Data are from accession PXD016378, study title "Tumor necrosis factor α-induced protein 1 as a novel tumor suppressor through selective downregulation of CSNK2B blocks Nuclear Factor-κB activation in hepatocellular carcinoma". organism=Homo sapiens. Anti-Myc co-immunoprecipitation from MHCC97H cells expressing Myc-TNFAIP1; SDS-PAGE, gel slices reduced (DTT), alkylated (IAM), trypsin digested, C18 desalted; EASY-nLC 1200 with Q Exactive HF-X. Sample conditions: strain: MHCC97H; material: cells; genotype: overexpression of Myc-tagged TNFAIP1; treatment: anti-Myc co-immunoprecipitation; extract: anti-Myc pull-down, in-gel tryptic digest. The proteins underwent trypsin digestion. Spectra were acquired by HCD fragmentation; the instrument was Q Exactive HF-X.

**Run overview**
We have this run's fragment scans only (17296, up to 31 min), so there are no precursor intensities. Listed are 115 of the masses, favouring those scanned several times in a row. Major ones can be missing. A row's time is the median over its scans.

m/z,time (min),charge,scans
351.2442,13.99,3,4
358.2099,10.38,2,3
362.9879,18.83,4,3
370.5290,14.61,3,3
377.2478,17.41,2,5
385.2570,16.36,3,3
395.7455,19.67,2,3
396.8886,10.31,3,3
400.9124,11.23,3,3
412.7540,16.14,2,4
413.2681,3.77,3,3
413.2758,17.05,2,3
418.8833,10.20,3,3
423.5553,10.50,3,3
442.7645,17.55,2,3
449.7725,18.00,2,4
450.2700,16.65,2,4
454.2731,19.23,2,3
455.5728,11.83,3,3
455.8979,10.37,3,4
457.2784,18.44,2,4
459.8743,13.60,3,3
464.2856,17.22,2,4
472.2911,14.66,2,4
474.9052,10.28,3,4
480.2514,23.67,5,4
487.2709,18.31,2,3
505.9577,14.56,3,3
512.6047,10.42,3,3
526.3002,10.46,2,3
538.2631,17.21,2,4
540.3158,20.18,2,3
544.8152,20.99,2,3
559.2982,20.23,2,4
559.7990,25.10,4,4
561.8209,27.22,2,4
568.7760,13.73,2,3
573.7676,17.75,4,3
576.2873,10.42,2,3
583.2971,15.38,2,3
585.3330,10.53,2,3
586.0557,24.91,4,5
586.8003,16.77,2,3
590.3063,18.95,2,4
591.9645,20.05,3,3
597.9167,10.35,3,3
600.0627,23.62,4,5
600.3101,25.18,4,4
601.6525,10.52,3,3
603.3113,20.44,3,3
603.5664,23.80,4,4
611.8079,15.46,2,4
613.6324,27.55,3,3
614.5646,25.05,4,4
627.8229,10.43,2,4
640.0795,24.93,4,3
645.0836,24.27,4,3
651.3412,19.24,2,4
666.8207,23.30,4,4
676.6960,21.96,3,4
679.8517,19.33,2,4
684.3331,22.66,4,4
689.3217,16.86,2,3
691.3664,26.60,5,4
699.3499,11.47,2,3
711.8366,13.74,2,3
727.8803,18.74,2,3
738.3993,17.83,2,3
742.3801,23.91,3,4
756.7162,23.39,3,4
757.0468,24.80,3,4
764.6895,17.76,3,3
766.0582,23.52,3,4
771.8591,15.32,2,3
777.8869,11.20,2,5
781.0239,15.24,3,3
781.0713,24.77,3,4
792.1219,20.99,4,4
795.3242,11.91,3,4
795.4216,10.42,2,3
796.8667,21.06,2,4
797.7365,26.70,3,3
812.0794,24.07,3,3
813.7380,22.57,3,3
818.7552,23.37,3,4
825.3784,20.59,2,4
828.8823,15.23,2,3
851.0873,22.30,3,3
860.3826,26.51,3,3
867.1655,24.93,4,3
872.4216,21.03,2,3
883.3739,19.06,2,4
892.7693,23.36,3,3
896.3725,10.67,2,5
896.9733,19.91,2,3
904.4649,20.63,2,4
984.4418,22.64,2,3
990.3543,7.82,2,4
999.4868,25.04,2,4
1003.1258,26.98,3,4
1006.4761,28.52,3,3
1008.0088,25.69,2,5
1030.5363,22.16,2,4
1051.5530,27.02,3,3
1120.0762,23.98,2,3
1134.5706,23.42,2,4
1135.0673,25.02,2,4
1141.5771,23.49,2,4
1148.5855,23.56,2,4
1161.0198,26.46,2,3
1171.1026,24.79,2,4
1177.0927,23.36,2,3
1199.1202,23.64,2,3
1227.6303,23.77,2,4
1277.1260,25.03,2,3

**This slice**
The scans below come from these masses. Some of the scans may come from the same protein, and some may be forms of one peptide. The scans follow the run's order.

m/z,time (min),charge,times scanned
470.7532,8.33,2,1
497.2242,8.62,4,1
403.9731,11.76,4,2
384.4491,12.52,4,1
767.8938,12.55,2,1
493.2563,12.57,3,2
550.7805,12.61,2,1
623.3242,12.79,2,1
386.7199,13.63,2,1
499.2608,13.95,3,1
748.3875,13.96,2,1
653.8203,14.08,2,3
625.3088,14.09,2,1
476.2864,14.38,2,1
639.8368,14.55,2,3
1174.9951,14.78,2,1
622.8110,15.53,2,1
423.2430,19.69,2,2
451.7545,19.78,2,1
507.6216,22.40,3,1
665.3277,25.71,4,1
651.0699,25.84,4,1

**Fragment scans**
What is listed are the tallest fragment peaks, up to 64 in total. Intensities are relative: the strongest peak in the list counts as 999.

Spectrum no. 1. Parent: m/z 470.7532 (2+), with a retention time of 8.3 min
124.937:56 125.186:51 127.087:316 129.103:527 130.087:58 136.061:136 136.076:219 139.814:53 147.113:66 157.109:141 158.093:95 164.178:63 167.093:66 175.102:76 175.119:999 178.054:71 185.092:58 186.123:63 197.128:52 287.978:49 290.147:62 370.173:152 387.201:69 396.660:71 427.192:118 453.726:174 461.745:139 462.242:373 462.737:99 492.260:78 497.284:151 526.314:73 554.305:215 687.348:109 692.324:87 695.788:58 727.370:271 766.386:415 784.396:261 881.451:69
What each peak is: no assignments
Peptide call: no confident match

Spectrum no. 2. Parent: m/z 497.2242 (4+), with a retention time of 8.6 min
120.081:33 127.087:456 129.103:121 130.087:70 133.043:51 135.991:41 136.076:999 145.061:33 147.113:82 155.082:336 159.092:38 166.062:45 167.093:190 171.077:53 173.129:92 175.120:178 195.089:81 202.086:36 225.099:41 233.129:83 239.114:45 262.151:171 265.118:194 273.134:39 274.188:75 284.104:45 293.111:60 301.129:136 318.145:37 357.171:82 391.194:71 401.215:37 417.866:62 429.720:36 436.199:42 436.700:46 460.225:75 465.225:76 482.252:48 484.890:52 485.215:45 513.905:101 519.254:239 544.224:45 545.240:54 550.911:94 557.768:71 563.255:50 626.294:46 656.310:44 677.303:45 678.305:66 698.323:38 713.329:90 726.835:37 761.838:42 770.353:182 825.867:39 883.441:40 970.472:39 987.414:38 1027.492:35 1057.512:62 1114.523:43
What each peak is: 175.120: y1+ +R | 262.151: y2+ +S | 391.194: y3+ +E | 519.254: y4+ +Q | 713.329: y5+ +H[Carbamidomethyl] | 357.171: y5++ | 770.353: y6+ +G | 883.441: y7+ +L | 1027.492: y9+ +SG | 1114.523: y10+ +S | 557.768: y10++ | 626.294: y11++ +H | 417.866: y11+++ | 698.323: y13++ +SG | 726.835: y14++ +G | 484.890: y14+++ | 513.905: y15+++ +S | 155.082: b2+ +GP | 318.145: b3+ +Y | 761.838: y15-NH3++ | 825.867: y16-H2O++ | 127.087: a2+ | 145.061: int SG | 167.093: int GH-CO | 195.089: int GH | 225.099: int HS | 265.118: int YE-CO | 293.111: int YE | 136.076: Imm-Y
Peptide call: GPYESGSGHSSGLGH[Carbamidomethyl]QESR
Assignment confidence: speculative, 30%
Lower-ranked matches: GPYESGSGH[Carbamidomethyl]SSGLGHQESR (speculative, 20%)

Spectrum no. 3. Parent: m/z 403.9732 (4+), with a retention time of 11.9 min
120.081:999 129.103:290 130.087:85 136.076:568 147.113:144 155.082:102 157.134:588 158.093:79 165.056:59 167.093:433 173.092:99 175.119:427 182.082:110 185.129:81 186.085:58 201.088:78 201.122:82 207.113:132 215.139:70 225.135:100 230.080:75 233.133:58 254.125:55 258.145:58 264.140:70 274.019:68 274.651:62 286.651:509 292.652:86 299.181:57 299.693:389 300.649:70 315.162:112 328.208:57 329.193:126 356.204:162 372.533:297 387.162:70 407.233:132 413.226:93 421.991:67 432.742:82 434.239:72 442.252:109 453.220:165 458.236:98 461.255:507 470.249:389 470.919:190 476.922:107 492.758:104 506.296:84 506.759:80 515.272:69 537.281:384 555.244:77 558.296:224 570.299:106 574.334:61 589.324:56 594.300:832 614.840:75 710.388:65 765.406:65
What each peak is: 175.119: y1+ +R | 329.193: y3+ +PG | 299.693: y5++ +LR | 432.742: y7++ +HE | 461.255: y8++ +G | 558.296: y9++ +H[Carbamidomethyl] | 372.533: y9+++ | 614.840: y10++ +L | 476.922: y12+++ +EA | 185.129: b2+ +AI | 158.093: y1-NH3+ | 157.134: a2+
Peptide call: AIEALH[Carbamidomethyl]GHELRPGR
Assignment confidence: fair, 70%

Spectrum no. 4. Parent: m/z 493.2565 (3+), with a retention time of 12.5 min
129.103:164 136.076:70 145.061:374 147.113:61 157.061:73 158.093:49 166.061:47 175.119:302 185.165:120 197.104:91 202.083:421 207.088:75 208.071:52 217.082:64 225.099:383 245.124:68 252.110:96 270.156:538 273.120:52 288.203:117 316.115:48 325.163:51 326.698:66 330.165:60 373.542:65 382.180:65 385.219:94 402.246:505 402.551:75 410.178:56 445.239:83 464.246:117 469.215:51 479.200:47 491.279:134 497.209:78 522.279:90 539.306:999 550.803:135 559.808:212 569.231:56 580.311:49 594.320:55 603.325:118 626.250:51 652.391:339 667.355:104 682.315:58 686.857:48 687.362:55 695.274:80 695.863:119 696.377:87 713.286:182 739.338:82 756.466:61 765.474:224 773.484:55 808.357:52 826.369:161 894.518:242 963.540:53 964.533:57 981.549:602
What each peak is: 175.119: y1+ +R | 288.203: y2+ +L | 402.246: y3+ +N | 539.306: y4+ +H | 270.156: y4++ | 652.391: y5+ +I | 326.698: y5++ | 765.474: y6+ +L | 894.518: y7+ +E | 981.549: y8+ +S | 491.279: y8++ | 559.808: y9++ +H | 603.325: y10++ +S | 667.355: y12++ +GA | 445.239: y12+++ | 695.863: y13++ +G | 464.246: y13+++ | 145.061: b2+ +SG | 202.083: b3+ +G | 273.120: b4+ +A | 497.209: b6+ +SH | 713.286: b8+ +SE | 826.369: b9+ +L | 158.093: y1-NH3+ | 385.219: y3-NH3+ | 522.279: y4-NH3+ | 963.540: y8-H2O+ | 550.803: y9-H2O++ | 594.320: y10-H2O++ | 686.857: y13-H2O++ | 479.200: b6-H2O+ | 695.274: b8-H2O+ | 808.357: b9-H2O+ | 245.124: a4+ | 469.215: a6+ | 197.104: int SH-CO | 207.088: int SH-H2O | 217.082: int SE | 225.099: int SH | 252.110: int HN | 330.165: int SEL | 687.362: y13-H2O++ iso1
Peptide call: SGGASHSELIHNLR
Assignment confidence: firm, 99%

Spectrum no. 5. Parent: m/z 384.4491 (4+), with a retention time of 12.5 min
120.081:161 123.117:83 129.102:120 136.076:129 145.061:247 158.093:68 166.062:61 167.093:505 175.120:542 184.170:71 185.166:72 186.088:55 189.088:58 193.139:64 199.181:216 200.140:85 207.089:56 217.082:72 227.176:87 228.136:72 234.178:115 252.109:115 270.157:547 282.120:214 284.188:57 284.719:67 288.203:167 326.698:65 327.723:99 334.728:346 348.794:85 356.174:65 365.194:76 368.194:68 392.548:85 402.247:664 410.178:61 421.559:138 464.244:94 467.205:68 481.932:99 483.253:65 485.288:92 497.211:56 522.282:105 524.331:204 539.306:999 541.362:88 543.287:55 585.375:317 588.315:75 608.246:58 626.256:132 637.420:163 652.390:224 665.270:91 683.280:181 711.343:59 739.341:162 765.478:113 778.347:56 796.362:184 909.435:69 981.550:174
Against scan 4, this peptide measures about 57.02 Da heavier. The peaks in common include that scan's y2+, y3+, y4+, y4++, y5+, y5++, y6+ and y8+. Moved by the same mass, divided by the ion's charge: that scan's y9++ to 588.315, y12+++ to 464.244, y13+++ to 483.253.
What each peak is: 175.120: y1+ +R | 288.203: y2+ +L | 402.247: y3+ +N | 539.306: y4+ +H | 270.157: y4++ | 652.390: y5+ +I | 326.698: y5++ | 765.478: y6+ +L | 981.550: y8+ +SE | 588.315: y9++ +H[Carbamidomethyl] | 392.548: y9+++ | 421.559: y10+++ +S | 464.244: y12+++ +GA | 483.253: y13+++ +G | 145.061: b2+ +SG | 158.093: y1-NH3+ | 522.282: y4-NH3+ | 186.088: int GGA | 189.088: int SE-CO | 199.181: int LI-CO | 200.140: int NL-CO | 217.082: int SE | 227.176: int LI | 228.136: int NL | 252.109: int HN | 282.120: int SH[Carbamidomethyl] | 365.194: int IHN | 410.178: int GASH[Carbamidomethyl]
Peptide call: SGGASH[Carbamidomethyl]SELIHNLR
Assignment confidence: fair, 65%
Lower-ranked matches: [Carbamidomethyl]-SGGASHSELIHNLR (speculative, 5%)

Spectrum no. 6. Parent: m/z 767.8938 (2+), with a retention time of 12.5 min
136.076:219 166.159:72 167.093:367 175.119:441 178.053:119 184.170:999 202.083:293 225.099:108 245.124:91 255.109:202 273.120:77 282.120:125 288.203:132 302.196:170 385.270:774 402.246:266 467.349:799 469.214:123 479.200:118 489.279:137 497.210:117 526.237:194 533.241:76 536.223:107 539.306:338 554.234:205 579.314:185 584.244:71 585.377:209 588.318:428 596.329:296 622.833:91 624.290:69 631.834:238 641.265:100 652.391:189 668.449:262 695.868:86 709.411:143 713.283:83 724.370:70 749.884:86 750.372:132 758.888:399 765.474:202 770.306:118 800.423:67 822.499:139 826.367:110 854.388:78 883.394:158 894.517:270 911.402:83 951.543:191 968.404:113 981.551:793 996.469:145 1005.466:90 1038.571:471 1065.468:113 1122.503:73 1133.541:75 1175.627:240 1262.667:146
Compared with scan 4, the neutral mass is about 57.03 Da heavier. The peaks in common include that scan's y1+, y2+, y3+, y4+, y5+, y6+, y7+ and y8+. Shifted by that mass, divided by the ion's charge: scan 4's b6+ to 554.234, b8+ to 770.306, b9+ to 883.394, y9++ to 588.318, y10++ to 631.834.
What each peak is: 175.119: y1+ +R | 288.203: y2+ +L | 402.246: y3+ +N | 539.306: y4+ +H | 652.391: y5+ +I | 765.474: y6+ +L | 894.517: y7+ +E | 981.551: y8+ +S | 1175.627: y9+ +H[Carbamidomethyl] | 588.318: y9++ | 1262.667: y10+ +S | 631.834: y10++ | 695.868: y12++ +GA | 724.370: y13++ +G | 202.083: b3+ +SGG | 273.120: b4+ +A | 554.234: b6+ +SH[Carbamidomethyl] | 641.265: b7+ +S | 770.306: b8+ +E | 883.394: b9+ +L | 996.469: b10+ +I | 1133.541: b11+ +H | 624.290: b12++ +N | 579.314: y9-H2O++ | 622.833: y10-H2O++ | 255.109: b4-H2O+ | 536.223: b6-H2O+ | 245.124: a4+ | 526.237: a6+ | 758.888: precursor-H2O++ | 282.120: int SH[Carbamidomethyl]
Peptide call: SGGASH[Carbamidomethyl]SELIHNLR
Assignment confidence: tentative, 55%
Lower-ranked matches: SGGASHSE[Carbamidomethyl]LIHNLR (speculative, 15%)

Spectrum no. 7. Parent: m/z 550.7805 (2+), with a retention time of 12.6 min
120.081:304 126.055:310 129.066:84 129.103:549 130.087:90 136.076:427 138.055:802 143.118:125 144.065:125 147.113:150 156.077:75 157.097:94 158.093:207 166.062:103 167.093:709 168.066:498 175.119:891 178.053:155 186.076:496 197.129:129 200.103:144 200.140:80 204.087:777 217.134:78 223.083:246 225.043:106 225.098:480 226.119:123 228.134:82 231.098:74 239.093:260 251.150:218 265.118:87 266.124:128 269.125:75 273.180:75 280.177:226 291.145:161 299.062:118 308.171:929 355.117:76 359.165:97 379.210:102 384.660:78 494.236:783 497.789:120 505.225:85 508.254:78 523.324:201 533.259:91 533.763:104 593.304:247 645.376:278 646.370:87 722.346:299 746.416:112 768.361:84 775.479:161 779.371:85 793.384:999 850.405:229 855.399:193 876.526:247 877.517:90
What each peak is: 175.119: y1+ +R | 593.304: y5+ | 722.346: y6+ +E | 793.384: y7+ +A | 494.236: y8++ +H[Carbamidomethyl] | 308.171: b2+ +LH[Carbamidomethyl] | 379.210: b3+ +A | 508.254: b4+ +E | 158.093: y1-NH3+ | 280.177: a2+ | 120.081: Imm-F
Peptide call: LH[Carbamidomethyl]AEFAAER
Assignment confidence: fair, 75%

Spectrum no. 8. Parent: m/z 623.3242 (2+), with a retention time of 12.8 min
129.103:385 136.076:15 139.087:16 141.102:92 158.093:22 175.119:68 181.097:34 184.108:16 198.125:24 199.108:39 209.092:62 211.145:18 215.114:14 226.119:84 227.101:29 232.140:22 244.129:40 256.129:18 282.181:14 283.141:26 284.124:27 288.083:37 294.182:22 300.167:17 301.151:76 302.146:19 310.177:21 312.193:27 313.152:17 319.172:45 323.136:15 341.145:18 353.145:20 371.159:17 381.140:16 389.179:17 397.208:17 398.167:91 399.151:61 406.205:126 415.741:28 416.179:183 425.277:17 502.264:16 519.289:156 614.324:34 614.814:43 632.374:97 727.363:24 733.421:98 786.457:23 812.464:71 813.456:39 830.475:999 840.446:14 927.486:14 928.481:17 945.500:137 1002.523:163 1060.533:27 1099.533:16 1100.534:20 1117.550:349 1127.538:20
What each peak is: 175.119: y1+ +R | 232.140: y2+ +G | 319.172: y3+ +S | 406.205: y4+ +S | 519.289: y5+ +L | 632.374: y6+ +L | 733.421: y7+ +T | 830.475: y8+ +P | 415.741: y8++ | 945.500: y9+ +D | 1117.550: y10+ +D[Carbamidomethyl] | 301.151: b2+ +KD[Carbamidomethyl] | 416.179: b3+ +D | 727.363: b6+ +PTL | 840.446: b7+ +L | 927.486: b8+ +S | 158.093: y1-NH3+ | 215.114: y2-NH3+ | 302.146: y3-NH3+ | 389.179: y4-NH3+ | 502.264: y5-NH3+ | 812.464: y8-H2O+ | 928.481: y9-NH3+ | 1099.533: y10-H2O+ | 283.141: b2-H2O+ | 284.124: b2-NH3+ | 398.167: b3-H2O+ | 399.151: b3-NH3+ | 614.324: precursor-H2O++ | 614.814: precursor-NH3++ | 181.097: int PT-H2O | 199.108: int PT | 288.083: int D[Carbamidomethyl]D | 294.182: int PTL-H2O | 312.193: int PTL | 425.277: int PTLL | 1100.534: y10-H2O+ iso1
Peptide call: KD[Carbamidomethyl]DPTLLSSGR
Assignment confidence: tentative, 50%
Lower-ranked matches: KDD[Carbamidomethyl]PTLLSSGR (speculative, 25%)

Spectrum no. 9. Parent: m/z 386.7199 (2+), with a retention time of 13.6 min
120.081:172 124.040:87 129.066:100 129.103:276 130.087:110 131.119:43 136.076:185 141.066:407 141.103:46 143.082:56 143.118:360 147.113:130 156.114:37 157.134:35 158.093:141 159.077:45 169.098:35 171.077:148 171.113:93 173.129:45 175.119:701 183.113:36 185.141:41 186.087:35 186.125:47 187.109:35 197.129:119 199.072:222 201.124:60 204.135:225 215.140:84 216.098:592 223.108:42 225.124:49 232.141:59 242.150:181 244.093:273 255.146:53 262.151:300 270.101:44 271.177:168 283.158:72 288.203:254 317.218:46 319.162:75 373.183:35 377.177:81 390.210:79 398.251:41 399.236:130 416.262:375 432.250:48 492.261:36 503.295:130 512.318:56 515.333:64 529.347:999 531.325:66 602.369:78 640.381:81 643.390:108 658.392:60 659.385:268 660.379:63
What each peak is: 175.119: y1+ +R | 288.203: y2+ +L | 416.262: y3+ +Q | 529.347: y4+ +I | 643.390: y6+ +GG | 244.093: b3+ +EGG | 158.093: y1-NH3+ | 271.177: y2-NH3+ | 398.251: y3-H2O+ | 399.236: y3-NH3+ | 512.318: y4-NH3+ | 159.077: a2+ | 216.098: a3+ | 143.118: int GI-CO | 171.113: int GI | 242.150: int IQ
Peptide call: EGGIQLR
Assignment confidence: firm, 98%

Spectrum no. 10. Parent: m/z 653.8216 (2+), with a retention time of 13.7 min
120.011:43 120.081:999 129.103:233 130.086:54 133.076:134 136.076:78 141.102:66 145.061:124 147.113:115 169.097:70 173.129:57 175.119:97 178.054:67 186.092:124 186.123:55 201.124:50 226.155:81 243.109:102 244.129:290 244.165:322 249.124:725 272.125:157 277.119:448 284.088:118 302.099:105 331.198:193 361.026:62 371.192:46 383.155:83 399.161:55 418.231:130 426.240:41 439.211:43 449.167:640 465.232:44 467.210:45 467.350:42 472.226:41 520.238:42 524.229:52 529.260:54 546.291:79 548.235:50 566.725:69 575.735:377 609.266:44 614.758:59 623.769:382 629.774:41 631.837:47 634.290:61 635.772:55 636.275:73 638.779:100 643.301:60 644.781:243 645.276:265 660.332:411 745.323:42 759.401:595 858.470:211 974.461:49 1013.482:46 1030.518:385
What each peak is: 147.113: y1+ +K | 244.165: y2+ +P | 331.198: y3+ +S | 418.231: y4+ +S | 546.291: y5+ +Q | 660.332: y6+ +N | 759.401: y7+ +V | 858.470: y8+ +V | 1030.518: y9+ +D[Carbamidomethyl] | 277.119: b2+ +FE | 449.167: b3+ +D[Carbamidomethyl] | 548.235: b4+ +V | 129.103: y1-H2O+ | 130.086: y1-NH3+ | 226.155: y2-H2O+ | 529.260: y5-NH3+ | 643.301: y6-NH3+ | 1013.482: y9-NH3+ | 249.124: a2+ | 520.238: a4+ | 243.109: int NQ | 244.129: int D[Carbamidomethyl]V-CO | 272.125: int D[Carbamidomethyl]V | 284.088: int ED[Carbamidomethyl]-H2O | 302.099: int ED[Carbamidomethyl] | 371.192: int D[Carbamidomethyl]VV | 120.081: Imm-F
Peptide call: FED[Carbamidomethyl]VVNQSSPK
Assignment confidence: good, 90%

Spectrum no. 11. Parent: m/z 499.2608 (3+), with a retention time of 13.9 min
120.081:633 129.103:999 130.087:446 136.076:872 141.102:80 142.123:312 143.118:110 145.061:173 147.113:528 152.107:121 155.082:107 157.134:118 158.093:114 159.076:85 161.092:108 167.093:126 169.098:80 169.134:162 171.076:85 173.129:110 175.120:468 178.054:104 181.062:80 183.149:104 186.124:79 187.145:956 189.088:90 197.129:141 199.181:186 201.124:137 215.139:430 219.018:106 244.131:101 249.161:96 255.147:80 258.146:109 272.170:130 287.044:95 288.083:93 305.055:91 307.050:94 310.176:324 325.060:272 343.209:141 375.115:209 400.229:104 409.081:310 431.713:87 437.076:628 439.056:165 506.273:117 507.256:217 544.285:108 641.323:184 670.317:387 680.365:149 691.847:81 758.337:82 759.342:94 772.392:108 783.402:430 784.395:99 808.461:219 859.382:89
What each peak is: 147.113: y1+ +K | 310.176: y2+ +Y | 680.365: y5+ +EQI | 808.461: y6+ +K | 641.323: y10++ | 691.847: y11++ +T | 215.139: b2+ +LT | 129.103: y1-H2O+ | 130.087: y1-NH3+ | 197.129: b2-H2O+ | 187.145: a2+ | 375.115: int SDD[Carbamidomethyl] | 136.076: Imm-Y
Peptide call: LTSDD[Carbamidomethyl]VKEQIYK
Assignment confidence: speculative, 35%
Lower-ranked matches: LTSD[Carbamidomethyl]DVKEQIYK (speculative, 35%)

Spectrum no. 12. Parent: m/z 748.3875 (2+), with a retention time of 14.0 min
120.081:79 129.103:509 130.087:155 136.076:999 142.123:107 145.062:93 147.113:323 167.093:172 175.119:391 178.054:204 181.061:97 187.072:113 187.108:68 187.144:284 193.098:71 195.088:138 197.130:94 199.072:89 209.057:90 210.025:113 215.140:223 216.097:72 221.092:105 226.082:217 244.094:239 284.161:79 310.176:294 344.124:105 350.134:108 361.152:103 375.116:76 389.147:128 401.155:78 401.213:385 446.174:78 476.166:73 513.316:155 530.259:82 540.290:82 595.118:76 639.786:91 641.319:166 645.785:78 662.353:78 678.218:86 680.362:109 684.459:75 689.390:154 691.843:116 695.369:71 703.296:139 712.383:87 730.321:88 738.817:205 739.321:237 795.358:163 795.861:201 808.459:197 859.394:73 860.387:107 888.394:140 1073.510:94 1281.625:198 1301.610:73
What each peak is: 147.113: y1+ +K | 310.176: y2+ +Y | 680.362: y5+ +EQI | 808.459: y6+ +K | 540.290: y8++ +D[Carbamidomethyl]V | 1281.625: y10+ +SD | 641.319: y10++ | 691.843: y11++ +T | 215.140: b2+ +LT | 1073.510: b9+ | 129.103: y1-H2O+ | 130.087: y1-NH3+ | 662.353: y5-H2O+ | 197.130: b2-H2O+ | 284.161: b3-H2O+ | 187.144: a2+ | 375.116: int SDD[Carbamidomethyl] | 476.166: int TSDD[Carbamidomethyl] | 136.076: Imm-Y
Peptide call: LTSDD[Carbamidomethyl]VKEQIYK
Assignment confidence: fair, 65%
Lower-ranked matches: LTSD[Carbamidomethyl]DVKEQIYK (speculative, 10%)

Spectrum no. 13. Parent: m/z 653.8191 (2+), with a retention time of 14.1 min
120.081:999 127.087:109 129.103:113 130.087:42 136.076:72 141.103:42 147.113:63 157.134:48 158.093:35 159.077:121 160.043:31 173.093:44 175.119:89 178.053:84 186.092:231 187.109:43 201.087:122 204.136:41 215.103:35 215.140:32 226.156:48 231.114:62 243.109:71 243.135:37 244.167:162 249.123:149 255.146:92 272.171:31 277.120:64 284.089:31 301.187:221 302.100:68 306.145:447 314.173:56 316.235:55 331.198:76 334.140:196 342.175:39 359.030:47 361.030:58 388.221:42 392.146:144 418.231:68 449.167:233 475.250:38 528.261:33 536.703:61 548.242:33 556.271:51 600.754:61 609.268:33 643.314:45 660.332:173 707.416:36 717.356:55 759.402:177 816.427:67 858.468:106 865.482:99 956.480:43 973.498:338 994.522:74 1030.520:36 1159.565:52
Same precursor as scan 10 and at about the same time. A modification may sit on another residue here, which would move the fragments between the two sites. Shared peaks include that scan's b4+, y1+, y2+, y3+, y4+, y6+, y7+ and y8+.
What each peak is: 147.113: y1+ +K | 244.167: y2+ +P | 331.198: y3+ +S | 418.231: y4+ +S | 660.332: y6+ +NQ | 759.402: y7+ +V | 858.468: y8+ +V | 973.498: y9+ +D | 1159.565: y10+ +E[Carbamidomethyl] | 334.140: b2+ +FE[Carbamidomethyl] | 449.167: b3+ +D | 548.242: b4+ +V | 129.103: y1-H2O+ | 130.087: y1-NH3+ | 226.156: y2-H2O+ | 314.173: y3-NH3+ | 643.314: y6-NH3+ | 956.480: y9-NH3+ | 306.145: a2+ | 187.109: int DV-CO | 215.103: int DV | 243.109: int NQ | 284.089: int E[Carbamidomethyl]D-H2O | 302.100: int E[Carbamidomethyl]D | 342.175: int VNQ | 120.081: Imm-F
Peptide call: FE[Carbamidomethyl]DVVNQSSPK
Assignment confidence: tentative, 60%
Lower-ranked matches: [Carbamidomethyl]-FEDVVNQSSPK (speculative, 10%)

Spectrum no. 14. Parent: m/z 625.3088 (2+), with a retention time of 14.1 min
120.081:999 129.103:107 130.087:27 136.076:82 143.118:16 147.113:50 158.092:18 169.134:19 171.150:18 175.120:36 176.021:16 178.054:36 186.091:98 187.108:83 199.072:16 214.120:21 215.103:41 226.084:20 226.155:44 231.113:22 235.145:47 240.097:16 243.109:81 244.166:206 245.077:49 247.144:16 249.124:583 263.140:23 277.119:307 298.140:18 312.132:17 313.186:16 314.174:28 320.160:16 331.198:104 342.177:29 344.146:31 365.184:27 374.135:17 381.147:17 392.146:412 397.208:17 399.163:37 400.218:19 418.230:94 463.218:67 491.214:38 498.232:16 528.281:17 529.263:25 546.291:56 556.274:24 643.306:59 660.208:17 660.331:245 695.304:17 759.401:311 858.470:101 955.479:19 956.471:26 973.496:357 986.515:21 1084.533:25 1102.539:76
Compared with scan 10, the neutral mass is about 57.03 Da lighter. The peaks in common include that scan's y1+, y2+, y3+, y4+, y5+, y6+, y7+ and y8+. Shifted by that mass: scan 10's b3+ to 392.146, b4+ to 491.214, y9+ to 973.496.
What each peak is: 147.113: y1+ +K | 244.166: y2+ +P | 331.198: y3+ +S | 418.230: y4+ +S | 546.291: y5+ +Q | 660.331: y6+ +N | 759.401: y7+ +V | 858.470: y8+ +V | 973.496: y9+ +D | 1102.539: y10+ +E | 277.119: b2+ +FE | 392.146: b3+ +D | 491.214: b4+ +V | 129.103: y1-H2O+ | 130.087: y1-NH3+ | 226.155: y2-H2O+ | 313.186: y3-H2O+ | 314.174: y3-NH3+ | 400.218: y4-H2O+ | 528.281: y5-H2O+ | 529.263: y5-NH3+ | 643.306: y6-NH3+ | 955.479: y9-H2O+ | 956.471: y9-NH3+ | 1084.533: y10-H2O+ | 374.135: b3-H2O+ | 249.124: a2+ | 463.218: a4+ | 187.108: int DV-CO | 214.120: int VN | 215.103: int DV | 243.109: int NQ | 245.077: int ED | 342.177: int VNQ | 344.146: int EDV | 120.081: Imm-F
Peptide call: FEDVVNQSSPK
Assignment confidence: firm, 99%

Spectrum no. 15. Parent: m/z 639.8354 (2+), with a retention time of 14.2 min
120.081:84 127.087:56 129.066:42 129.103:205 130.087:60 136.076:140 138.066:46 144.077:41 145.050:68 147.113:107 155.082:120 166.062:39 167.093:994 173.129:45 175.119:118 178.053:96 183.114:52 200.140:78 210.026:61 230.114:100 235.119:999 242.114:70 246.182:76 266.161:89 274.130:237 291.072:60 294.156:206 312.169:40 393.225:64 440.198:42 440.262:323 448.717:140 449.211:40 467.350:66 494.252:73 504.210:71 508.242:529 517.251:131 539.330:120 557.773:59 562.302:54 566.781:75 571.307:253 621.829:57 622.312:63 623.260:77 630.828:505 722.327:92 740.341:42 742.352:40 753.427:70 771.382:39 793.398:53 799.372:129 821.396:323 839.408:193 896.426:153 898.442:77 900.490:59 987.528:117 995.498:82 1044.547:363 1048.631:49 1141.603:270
What each peak is: 147.113: y1+ +K | 246.182: y2+ +V | 440.262: y3+ +H[Carbamidomethyl] | 539.330: y4+ +V | 753.427: y6+ +DV | 900.490: y7+ +F | 987.528: y8+ +S | 1044.547: y9+ +G | 1141.603: y10+ +P | 571.307: y10++ | 235.119: b2+ +HP | 740.341: b7+ | 839.408: b8+ +V | 517.251: b9++ +H[Carbamidomethyl] | 566.781: b10++ +V | 129.103: y1-H2O+ | 130.087: y1-NH3+ | 562.302: y10-H2O++ | 274.130: b3-H2O+ | 623.260: b6-H2O+ | 722.327: b7-H2O+ | 821.396: b8-H2O+ | 508.242: b9-H2O++ | 557.773: b10-H2O++ | 630.828: precursor-H2O++ | 127.087: int PG-CO | 155.082: int PG | 242.114: int PGS | 266.161: int VH[Carbamidomethyl]-CO | 294.156: int VH[Carbamidomethyl] | 393.225: int VVH[Carbamidomethyl] | 504.210: int PGSFD | 120.081: Imm-F
Peptide call: HPGSFDVVH[Carbamidomethyl]VK
Assignment confidence: fair, 75%

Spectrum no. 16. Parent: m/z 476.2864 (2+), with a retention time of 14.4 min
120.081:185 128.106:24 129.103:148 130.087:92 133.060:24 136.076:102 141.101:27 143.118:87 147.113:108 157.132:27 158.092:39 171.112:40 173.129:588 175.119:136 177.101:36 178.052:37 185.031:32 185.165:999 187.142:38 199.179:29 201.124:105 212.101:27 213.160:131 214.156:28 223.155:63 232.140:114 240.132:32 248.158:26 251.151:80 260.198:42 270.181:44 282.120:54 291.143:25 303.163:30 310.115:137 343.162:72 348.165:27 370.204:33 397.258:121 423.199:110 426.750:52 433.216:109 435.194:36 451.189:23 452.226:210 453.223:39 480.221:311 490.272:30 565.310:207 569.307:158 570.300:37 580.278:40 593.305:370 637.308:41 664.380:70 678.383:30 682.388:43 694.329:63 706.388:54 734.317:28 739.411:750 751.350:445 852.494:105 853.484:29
What each peak is: 147.113: y1+ +K | 260.198: y2+ +I | 397.258: y3+ +H | 569.307: y4+ +D[Carbamidomethyl] | 682.388: y5+ +I | 739.411: y6+ +G | 370.204: y6++ | 852.494: y7+ +I | 426.750: y7++ | 213.160: b2+ +VI | 270.181: b3+ +G | 129.103: y1-H2O+ | 130.087: y1-NH3+ | 664.380: y5-H2O+ | 185.165: a2+ | 343.162: int GID[Carbamidomethyl] | 423.199: int ID[Carbamidomethyl]H | 480.221: int GID[Carbamidomethyl]H
Peptide call: VIGID[Carbamidomethyl]HIK
Assignment confidence: fair, 75%

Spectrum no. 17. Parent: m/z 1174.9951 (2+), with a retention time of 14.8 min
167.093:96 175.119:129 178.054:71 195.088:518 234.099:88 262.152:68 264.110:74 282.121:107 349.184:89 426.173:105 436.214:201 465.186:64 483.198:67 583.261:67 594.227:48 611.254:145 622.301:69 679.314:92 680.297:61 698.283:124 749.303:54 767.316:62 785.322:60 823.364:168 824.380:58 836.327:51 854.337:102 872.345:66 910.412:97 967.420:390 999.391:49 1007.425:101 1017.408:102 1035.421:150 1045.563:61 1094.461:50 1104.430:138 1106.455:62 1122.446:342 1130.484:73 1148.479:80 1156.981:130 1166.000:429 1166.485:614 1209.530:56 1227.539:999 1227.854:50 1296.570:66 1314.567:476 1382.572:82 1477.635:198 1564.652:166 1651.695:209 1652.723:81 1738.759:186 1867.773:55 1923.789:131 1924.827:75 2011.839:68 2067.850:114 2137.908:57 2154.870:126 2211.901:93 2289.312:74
What each peak is: 175.119: y1+ +R | 262.152: y2+ +S | 349.184: y3+ +S | 436.214: y4+ +S | 622.301: y5+ +W | 679.314: y6+ +G | 823.364: y8+ +GS | 910.412: y9+ +S | 967.420: y10+ +G | 1130.484: y11+ +Y | 1227.539: y12+ +P | 1314.567: y13+ +S | 1477.635: y14+ +Y | 1564.652: y15+ +S | 1651.695: y16+ +S | 1738.759: y17+ +S | 1923.789: y19+ +GQ | 2067.850: y21+ +GS | 2154.870: y22+ +S | 2211.901: y23+ +G | 1106.455: y23++ | 195.088: b2+ +HG | 282.121: b3+ +S | 426.173: b5+ +GS | 483.198: b6+ +G | 611.254: b7+ +Q | 698.283: b8+ +S | 785.322: b9+ +S | 872.345: b10+ +S | 1035.421: b11+ +Y | 1122.446: b12+ +S | 1382.572: b14+ +PY | 1209.530: y12-H2O+ | 1296.570: y13-H2O+ | 2137.908: y22-NH3+ | 264.110: b3-H2O+ | 465.186: b6-H2O+ | 594.227: b7-NH3+ | 767.316: b9-H2O+ | 854.337: b10-H2O+ | 1017.408: b11-H2O+ | 1104.430: b12-H2O+ | 167.093: a2+ | 583.261: a7+ | 1007.425: a11+ | 1166.000: precursor-H2O++ | 1166.485: precursor-NH3++
Peptide call: HGSGSGQSSSYSPYGSGSGWSSSR
Assignment confidence: firm, 99%

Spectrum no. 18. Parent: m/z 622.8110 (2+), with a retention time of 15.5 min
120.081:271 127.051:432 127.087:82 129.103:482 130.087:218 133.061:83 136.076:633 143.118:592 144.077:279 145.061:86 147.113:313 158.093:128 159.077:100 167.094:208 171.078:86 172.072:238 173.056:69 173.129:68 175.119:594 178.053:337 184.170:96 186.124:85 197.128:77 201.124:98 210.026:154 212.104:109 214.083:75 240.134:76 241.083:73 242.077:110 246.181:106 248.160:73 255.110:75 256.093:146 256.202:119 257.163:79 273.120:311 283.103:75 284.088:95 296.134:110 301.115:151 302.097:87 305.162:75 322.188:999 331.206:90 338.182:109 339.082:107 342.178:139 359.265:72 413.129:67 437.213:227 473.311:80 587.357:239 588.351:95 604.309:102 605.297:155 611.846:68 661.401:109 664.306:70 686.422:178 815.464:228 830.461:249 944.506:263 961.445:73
What each peak is: 147.113: y1+ +K | 246.181: y2+ +V | 359.265: y3+ +L | 473.311: y4+ +N | 587.357: y5+ +N | 686.422: y6+ +V | 815.464: y7+ +E | 944.506: y8+ +E | 172.072: b1+ +[Carbamidomethyl]-N | 301.115: b2+ +E | 129.103: y1-H2O+ | 130.087: y1-NH3+ | 283.103: b2-H2O+ | 284.088: b2-NH3+ | 413.129: b3-NH3+ | 144.077: a1+ | 273.120: a2+ | 342.178: int NNL
Peptide call: [Carbamidomethyl]-NEEEVNNLVK
Assignment confidence: tentative, 55%
Lower-ranked matches: NE[Carbamidomethyl]EEVNNLVK (speculative, 30%)

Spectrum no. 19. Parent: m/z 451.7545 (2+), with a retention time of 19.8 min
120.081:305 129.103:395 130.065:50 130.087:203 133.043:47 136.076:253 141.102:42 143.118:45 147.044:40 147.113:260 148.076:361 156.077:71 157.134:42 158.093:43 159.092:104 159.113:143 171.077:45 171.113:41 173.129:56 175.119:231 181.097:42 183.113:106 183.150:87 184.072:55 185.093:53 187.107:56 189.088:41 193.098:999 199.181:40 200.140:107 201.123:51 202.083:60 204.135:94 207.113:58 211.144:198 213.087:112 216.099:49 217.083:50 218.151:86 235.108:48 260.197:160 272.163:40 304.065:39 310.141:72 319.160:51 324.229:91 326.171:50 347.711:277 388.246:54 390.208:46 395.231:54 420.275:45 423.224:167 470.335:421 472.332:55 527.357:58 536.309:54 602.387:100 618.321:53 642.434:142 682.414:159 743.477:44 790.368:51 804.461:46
What each peak is: 147.113: y1+ +K | 260.197: y2+ +I | 470.335: y4+ +PL | 682.414: y6+ +PD | 129.103: y1-H2O+ | 130.087: y1-NH3+ | 193.098: a1+ | 310.141: int PDP | 324.229: int PLI | 326.171: int DPL | 423.224: int PDPL | 536.309: int PDPLI | 136.076: Imm-Y
Peptide call: [Carbamidomethyl]-YPDPLIK
Assignment confidence: good, 90%

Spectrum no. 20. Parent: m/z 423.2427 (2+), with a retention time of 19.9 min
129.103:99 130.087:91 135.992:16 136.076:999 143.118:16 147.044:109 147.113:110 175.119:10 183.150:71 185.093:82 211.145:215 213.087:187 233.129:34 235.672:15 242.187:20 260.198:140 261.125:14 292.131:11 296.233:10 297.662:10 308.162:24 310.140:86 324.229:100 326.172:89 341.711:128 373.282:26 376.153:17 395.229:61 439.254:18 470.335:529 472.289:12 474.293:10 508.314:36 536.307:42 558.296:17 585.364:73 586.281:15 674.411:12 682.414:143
Compared with scan 19, this peptide measures about 57.02 Da lighter. Recurring here: scan 19's y1+, y2+, y4+ and y6+.
What each peak is: 147.113: y1+ +K | 260.198: y2+ +I | 373.282: y3+ +L | 470.335: y4+ +P | 235.672: y4++ | 585.364: y5+ +D | 682.414: y6+ +P | 341.711: y6++ | 261.125: b2+ +YP | 376.153: b3+ +D | 129.103: y1-H2O+ | 130.087: y1-NH3+ | 242.187: y2-H2O+ | 233.129: a2+ | 183.150: int PL-CO | 185.093: int PD-CO | 211.145: int PL | 213.087: int PD | 310.140: int PDP | 324.229: int PLI | 326.172: int DPL | 439.254: int DPLI | 536.307: int PDPLI | 136.076: Imm-Y
Peptide call: YPDPLIK
Assignment confidence: firm, 99%

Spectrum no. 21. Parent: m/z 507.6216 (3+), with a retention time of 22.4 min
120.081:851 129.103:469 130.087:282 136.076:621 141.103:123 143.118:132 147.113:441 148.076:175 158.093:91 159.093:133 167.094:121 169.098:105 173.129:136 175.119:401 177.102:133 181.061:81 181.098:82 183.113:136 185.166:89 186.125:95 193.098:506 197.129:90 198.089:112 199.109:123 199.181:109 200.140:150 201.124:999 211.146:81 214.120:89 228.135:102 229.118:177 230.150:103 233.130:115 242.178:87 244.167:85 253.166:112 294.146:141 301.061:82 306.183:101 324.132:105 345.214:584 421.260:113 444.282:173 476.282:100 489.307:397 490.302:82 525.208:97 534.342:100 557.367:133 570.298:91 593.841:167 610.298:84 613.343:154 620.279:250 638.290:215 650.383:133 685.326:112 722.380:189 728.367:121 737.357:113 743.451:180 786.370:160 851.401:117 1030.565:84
What each peak is: 147.113: y1+ +K | 345.214: y3+ +PT | 444.282: y4+ +V | 557.367: y5+ +I | 324.132: b2+ +EH[Carbamidomethyl] | 525.208: b5+ +GGS | 638.290: b6+ +I | 737.357: b7+ +V | 851.401: b8+ +N | 129.103: y1-H2O+ | 130.087: y1-NH3+ | 230.150: y2-H2O+ | 620.279: b6-H2O+ | 610.298: a6+
Peptide call: EH[Carbamidomethyl]GGSIVNIIVPTK
Assignment confidence: tentative, 40%
Lower-ranked matches: [Carbamidomethyl]-EHGGSIVNIIVPTK (speculative, 20%); E[Carbamidomethyl]HGGSIVNIIVPTK (speculative, 10%)

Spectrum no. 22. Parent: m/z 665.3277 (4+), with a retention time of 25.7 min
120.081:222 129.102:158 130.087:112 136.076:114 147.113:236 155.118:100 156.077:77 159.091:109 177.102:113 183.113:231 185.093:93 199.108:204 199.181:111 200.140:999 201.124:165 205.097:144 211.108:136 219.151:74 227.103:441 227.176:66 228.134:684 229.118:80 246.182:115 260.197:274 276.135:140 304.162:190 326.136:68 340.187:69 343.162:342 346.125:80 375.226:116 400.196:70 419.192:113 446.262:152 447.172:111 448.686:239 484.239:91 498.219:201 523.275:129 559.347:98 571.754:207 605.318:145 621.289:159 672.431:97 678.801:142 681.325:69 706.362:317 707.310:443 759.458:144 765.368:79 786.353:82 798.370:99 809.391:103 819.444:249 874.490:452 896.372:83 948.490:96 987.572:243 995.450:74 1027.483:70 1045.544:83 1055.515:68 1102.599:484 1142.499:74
What each peak is: 147.113: y1+ +K | 260.197: y2+ +I | 375.226: y3+ +D | 605.318: y5+ +TE | 706.362: y6+ +T | 819.444: y7+ +I | 948.490: y8+ +E | 1045.544: y9+ +P | 523.275: y9++ | 896.372: b7+ | 448.686: b7++ | 995.450: b8+ +V | 498.219: b8++ | 1142.499: b9+ +F | 571.754: b9++ | 621.289: b10++ +V | 707.310: b12++ +GD | 1027.483: b18++ | 129.102: y1-H2O+ | 130.087: y1-NH3+ | 798.370: b14-H2O++ | 340.187: int PEI | 346.125: int TED | 419.192: int FVGD | 447.172: int TTED | 120.081: Imm-F
Peptide call: DTSNHFH[Carbamidomethyl]VFVGDLSPEITTEDIK
Assignment confidence: speculative, 25%
Lower-ranked matches: DTSNH[Carbamidomethyl]FHVFVGDLSPEITTEDIK (speculative, 25%); D[Carbamidomethyl]TSNHFHVFVGDLSPEITTEDIK (speculative, 15%)

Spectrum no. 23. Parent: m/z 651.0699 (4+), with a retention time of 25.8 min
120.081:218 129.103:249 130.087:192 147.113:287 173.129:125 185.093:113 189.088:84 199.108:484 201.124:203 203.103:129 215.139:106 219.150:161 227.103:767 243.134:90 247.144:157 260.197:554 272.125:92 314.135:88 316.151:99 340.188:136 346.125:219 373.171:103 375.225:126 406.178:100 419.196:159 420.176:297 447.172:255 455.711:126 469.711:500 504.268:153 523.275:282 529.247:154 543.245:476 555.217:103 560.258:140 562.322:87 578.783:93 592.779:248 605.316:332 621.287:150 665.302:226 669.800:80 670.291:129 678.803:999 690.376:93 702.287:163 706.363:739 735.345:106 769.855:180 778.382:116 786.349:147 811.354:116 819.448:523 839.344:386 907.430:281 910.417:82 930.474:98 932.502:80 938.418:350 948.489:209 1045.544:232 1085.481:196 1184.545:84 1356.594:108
What each peak is: 147.113: y1+ +K | 260.197: y2+ +I | 375.225: y3+ +D | 504.268: y4+ +E | 605.316: y5+ +T | 706.363: y6+ +T | 819.448: y7+ +I | 948.489: y8+ +E | 1045.544: y9+ +P | 523.275: y9++ | 555.217: b5+ | 702.287: b6+ +F | 839.344: b7+ +H | 420.176: b7++ | 938.418: b8+ +V | 469.711: b8++ | 1085.481: b9+ +F | 543.245: b9++ | 1184.545: b10+ +V | 592.779: b10++ | 621.287: b11++ +G | 1356.594: b12+ +D | 678.803: b12++ | 735.345: b13++ +L | 129.103: y1-H2O+ | 130.087: y1-NH3+ | 930.474: y8-H2O+ | 669.800: b12-H2O++ | 670.291: b12-NH3++ | 769.855: b14-H2O++ | 189.088: a2+ | 811.354: a7+ | 910.417: a8+ | 173.129: int LS-CO | 185.093: int SP | 199.108: int PE-CO | 201.124: int LS | 203.103: int TT | 215.139: int IT | 219.150: int VF-CO | 227.103: int PE | 243.134: int EI | 247.144: int VF | 272.125: int VGD | 314.135: int SPE | 316.151: int DLS | 340.188: int PEI | 346.125: int TED | 373.171: int GDLS | 419.196: int FVGD | 447.172: int TTED | 120.081: Imm-F
Peptide call: DTSNHFHVFVGDLSPEITTEDIK
Assignment confidence: firm, 99%

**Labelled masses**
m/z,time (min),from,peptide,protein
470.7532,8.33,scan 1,unassigned,-
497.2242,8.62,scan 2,GPYESGSGHSSGLGH[Carbamidomethyl]QESR (only a guess),"HRNR, a contaminant, if the peptide is right"
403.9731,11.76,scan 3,AIEALH[Carbamidomethyl]GHELRPGR (uncertain),"RBM14, if the peptide is right"
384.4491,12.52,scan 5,SGGASH[Carbamidomethyl]SELIHNLR (uncertain),"PCMT1, if the peptide is right"
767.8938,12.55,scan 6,SGGASH[Carbamidomethyl]SELIHNLR (uncertain),"PCMT1, if the peptide is right"
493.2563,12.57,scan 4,SGGASHSELIHNLR,PCMT1
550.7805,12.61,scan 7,LH[Carbamidomethyl]AEFAAER (uncertain),"DCTPP1, if the peptide is right"
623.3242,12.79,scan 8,KD[Carbamidomethyl]DPTLLSSGR (only a guess),"PCMT1, if the peptide is right"
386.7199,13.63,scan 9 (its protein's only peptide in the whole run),EGGIQLR,BTNL9 (rests on one peptide)
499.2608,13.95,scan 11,LTSDD[Carbamidomethyl]VKEQIYK (only a guess),"RPS13, if the peptide is right"
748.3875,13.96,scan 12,LTSDD[Carbamidomethyl]VKEQIYK (uncertain),"RPS13, if the peptide is right"
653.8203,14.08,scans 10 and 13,FED[Carbamidomethyl]VVNQSSPK,TIAL1
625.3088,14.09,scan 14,FEDVVNQSSPK,TIAL1
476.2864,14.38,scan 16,VIGID[Carbamidomethyl]HIK (uncertain),"PCMT1, if the peptide is right"
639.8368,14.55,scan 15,HPGSFDVVH[Carbamidomethyl]VK (uncertain),"RPS4X (or a close relative), if the peptide is right"
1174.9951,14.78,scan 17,HGSGSGQSSSYSPYGSGSGWSSSR,"HRNR, a contaminant"
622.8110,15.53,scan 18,[Carbamidomethyl]-NEEEVNNLVK (site uncertain),PECR
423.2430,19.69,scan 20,YPDPLIK,RPS4X (or a close relative)
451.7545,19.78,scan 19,[Carbamidomethyl]-YPDPLIK,RPS4X (or a close relative)
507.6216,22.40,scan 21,EH[Carbamidomethyl]GGSIVNIIVPTK (only a guess),"PECR, if the peptide is right"
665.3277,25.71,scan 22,DTSNHFH[Carbamidomethyl]VFVGDLSPEITTEDIK (only a guess),"TIAL1, if the peptide is right"
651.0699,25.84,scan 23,DTSNHFHVFVGDLSPEITTEDIK,TIAL1

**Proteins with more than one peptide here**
- Scans 10, 14 and 23: 2 peptides of Nucleolysin TIAR (TIAL1, Q01085). These scans cover residues 92-114 and 193-203 of its 375 residues. Scans 13 and 22 may belong here too.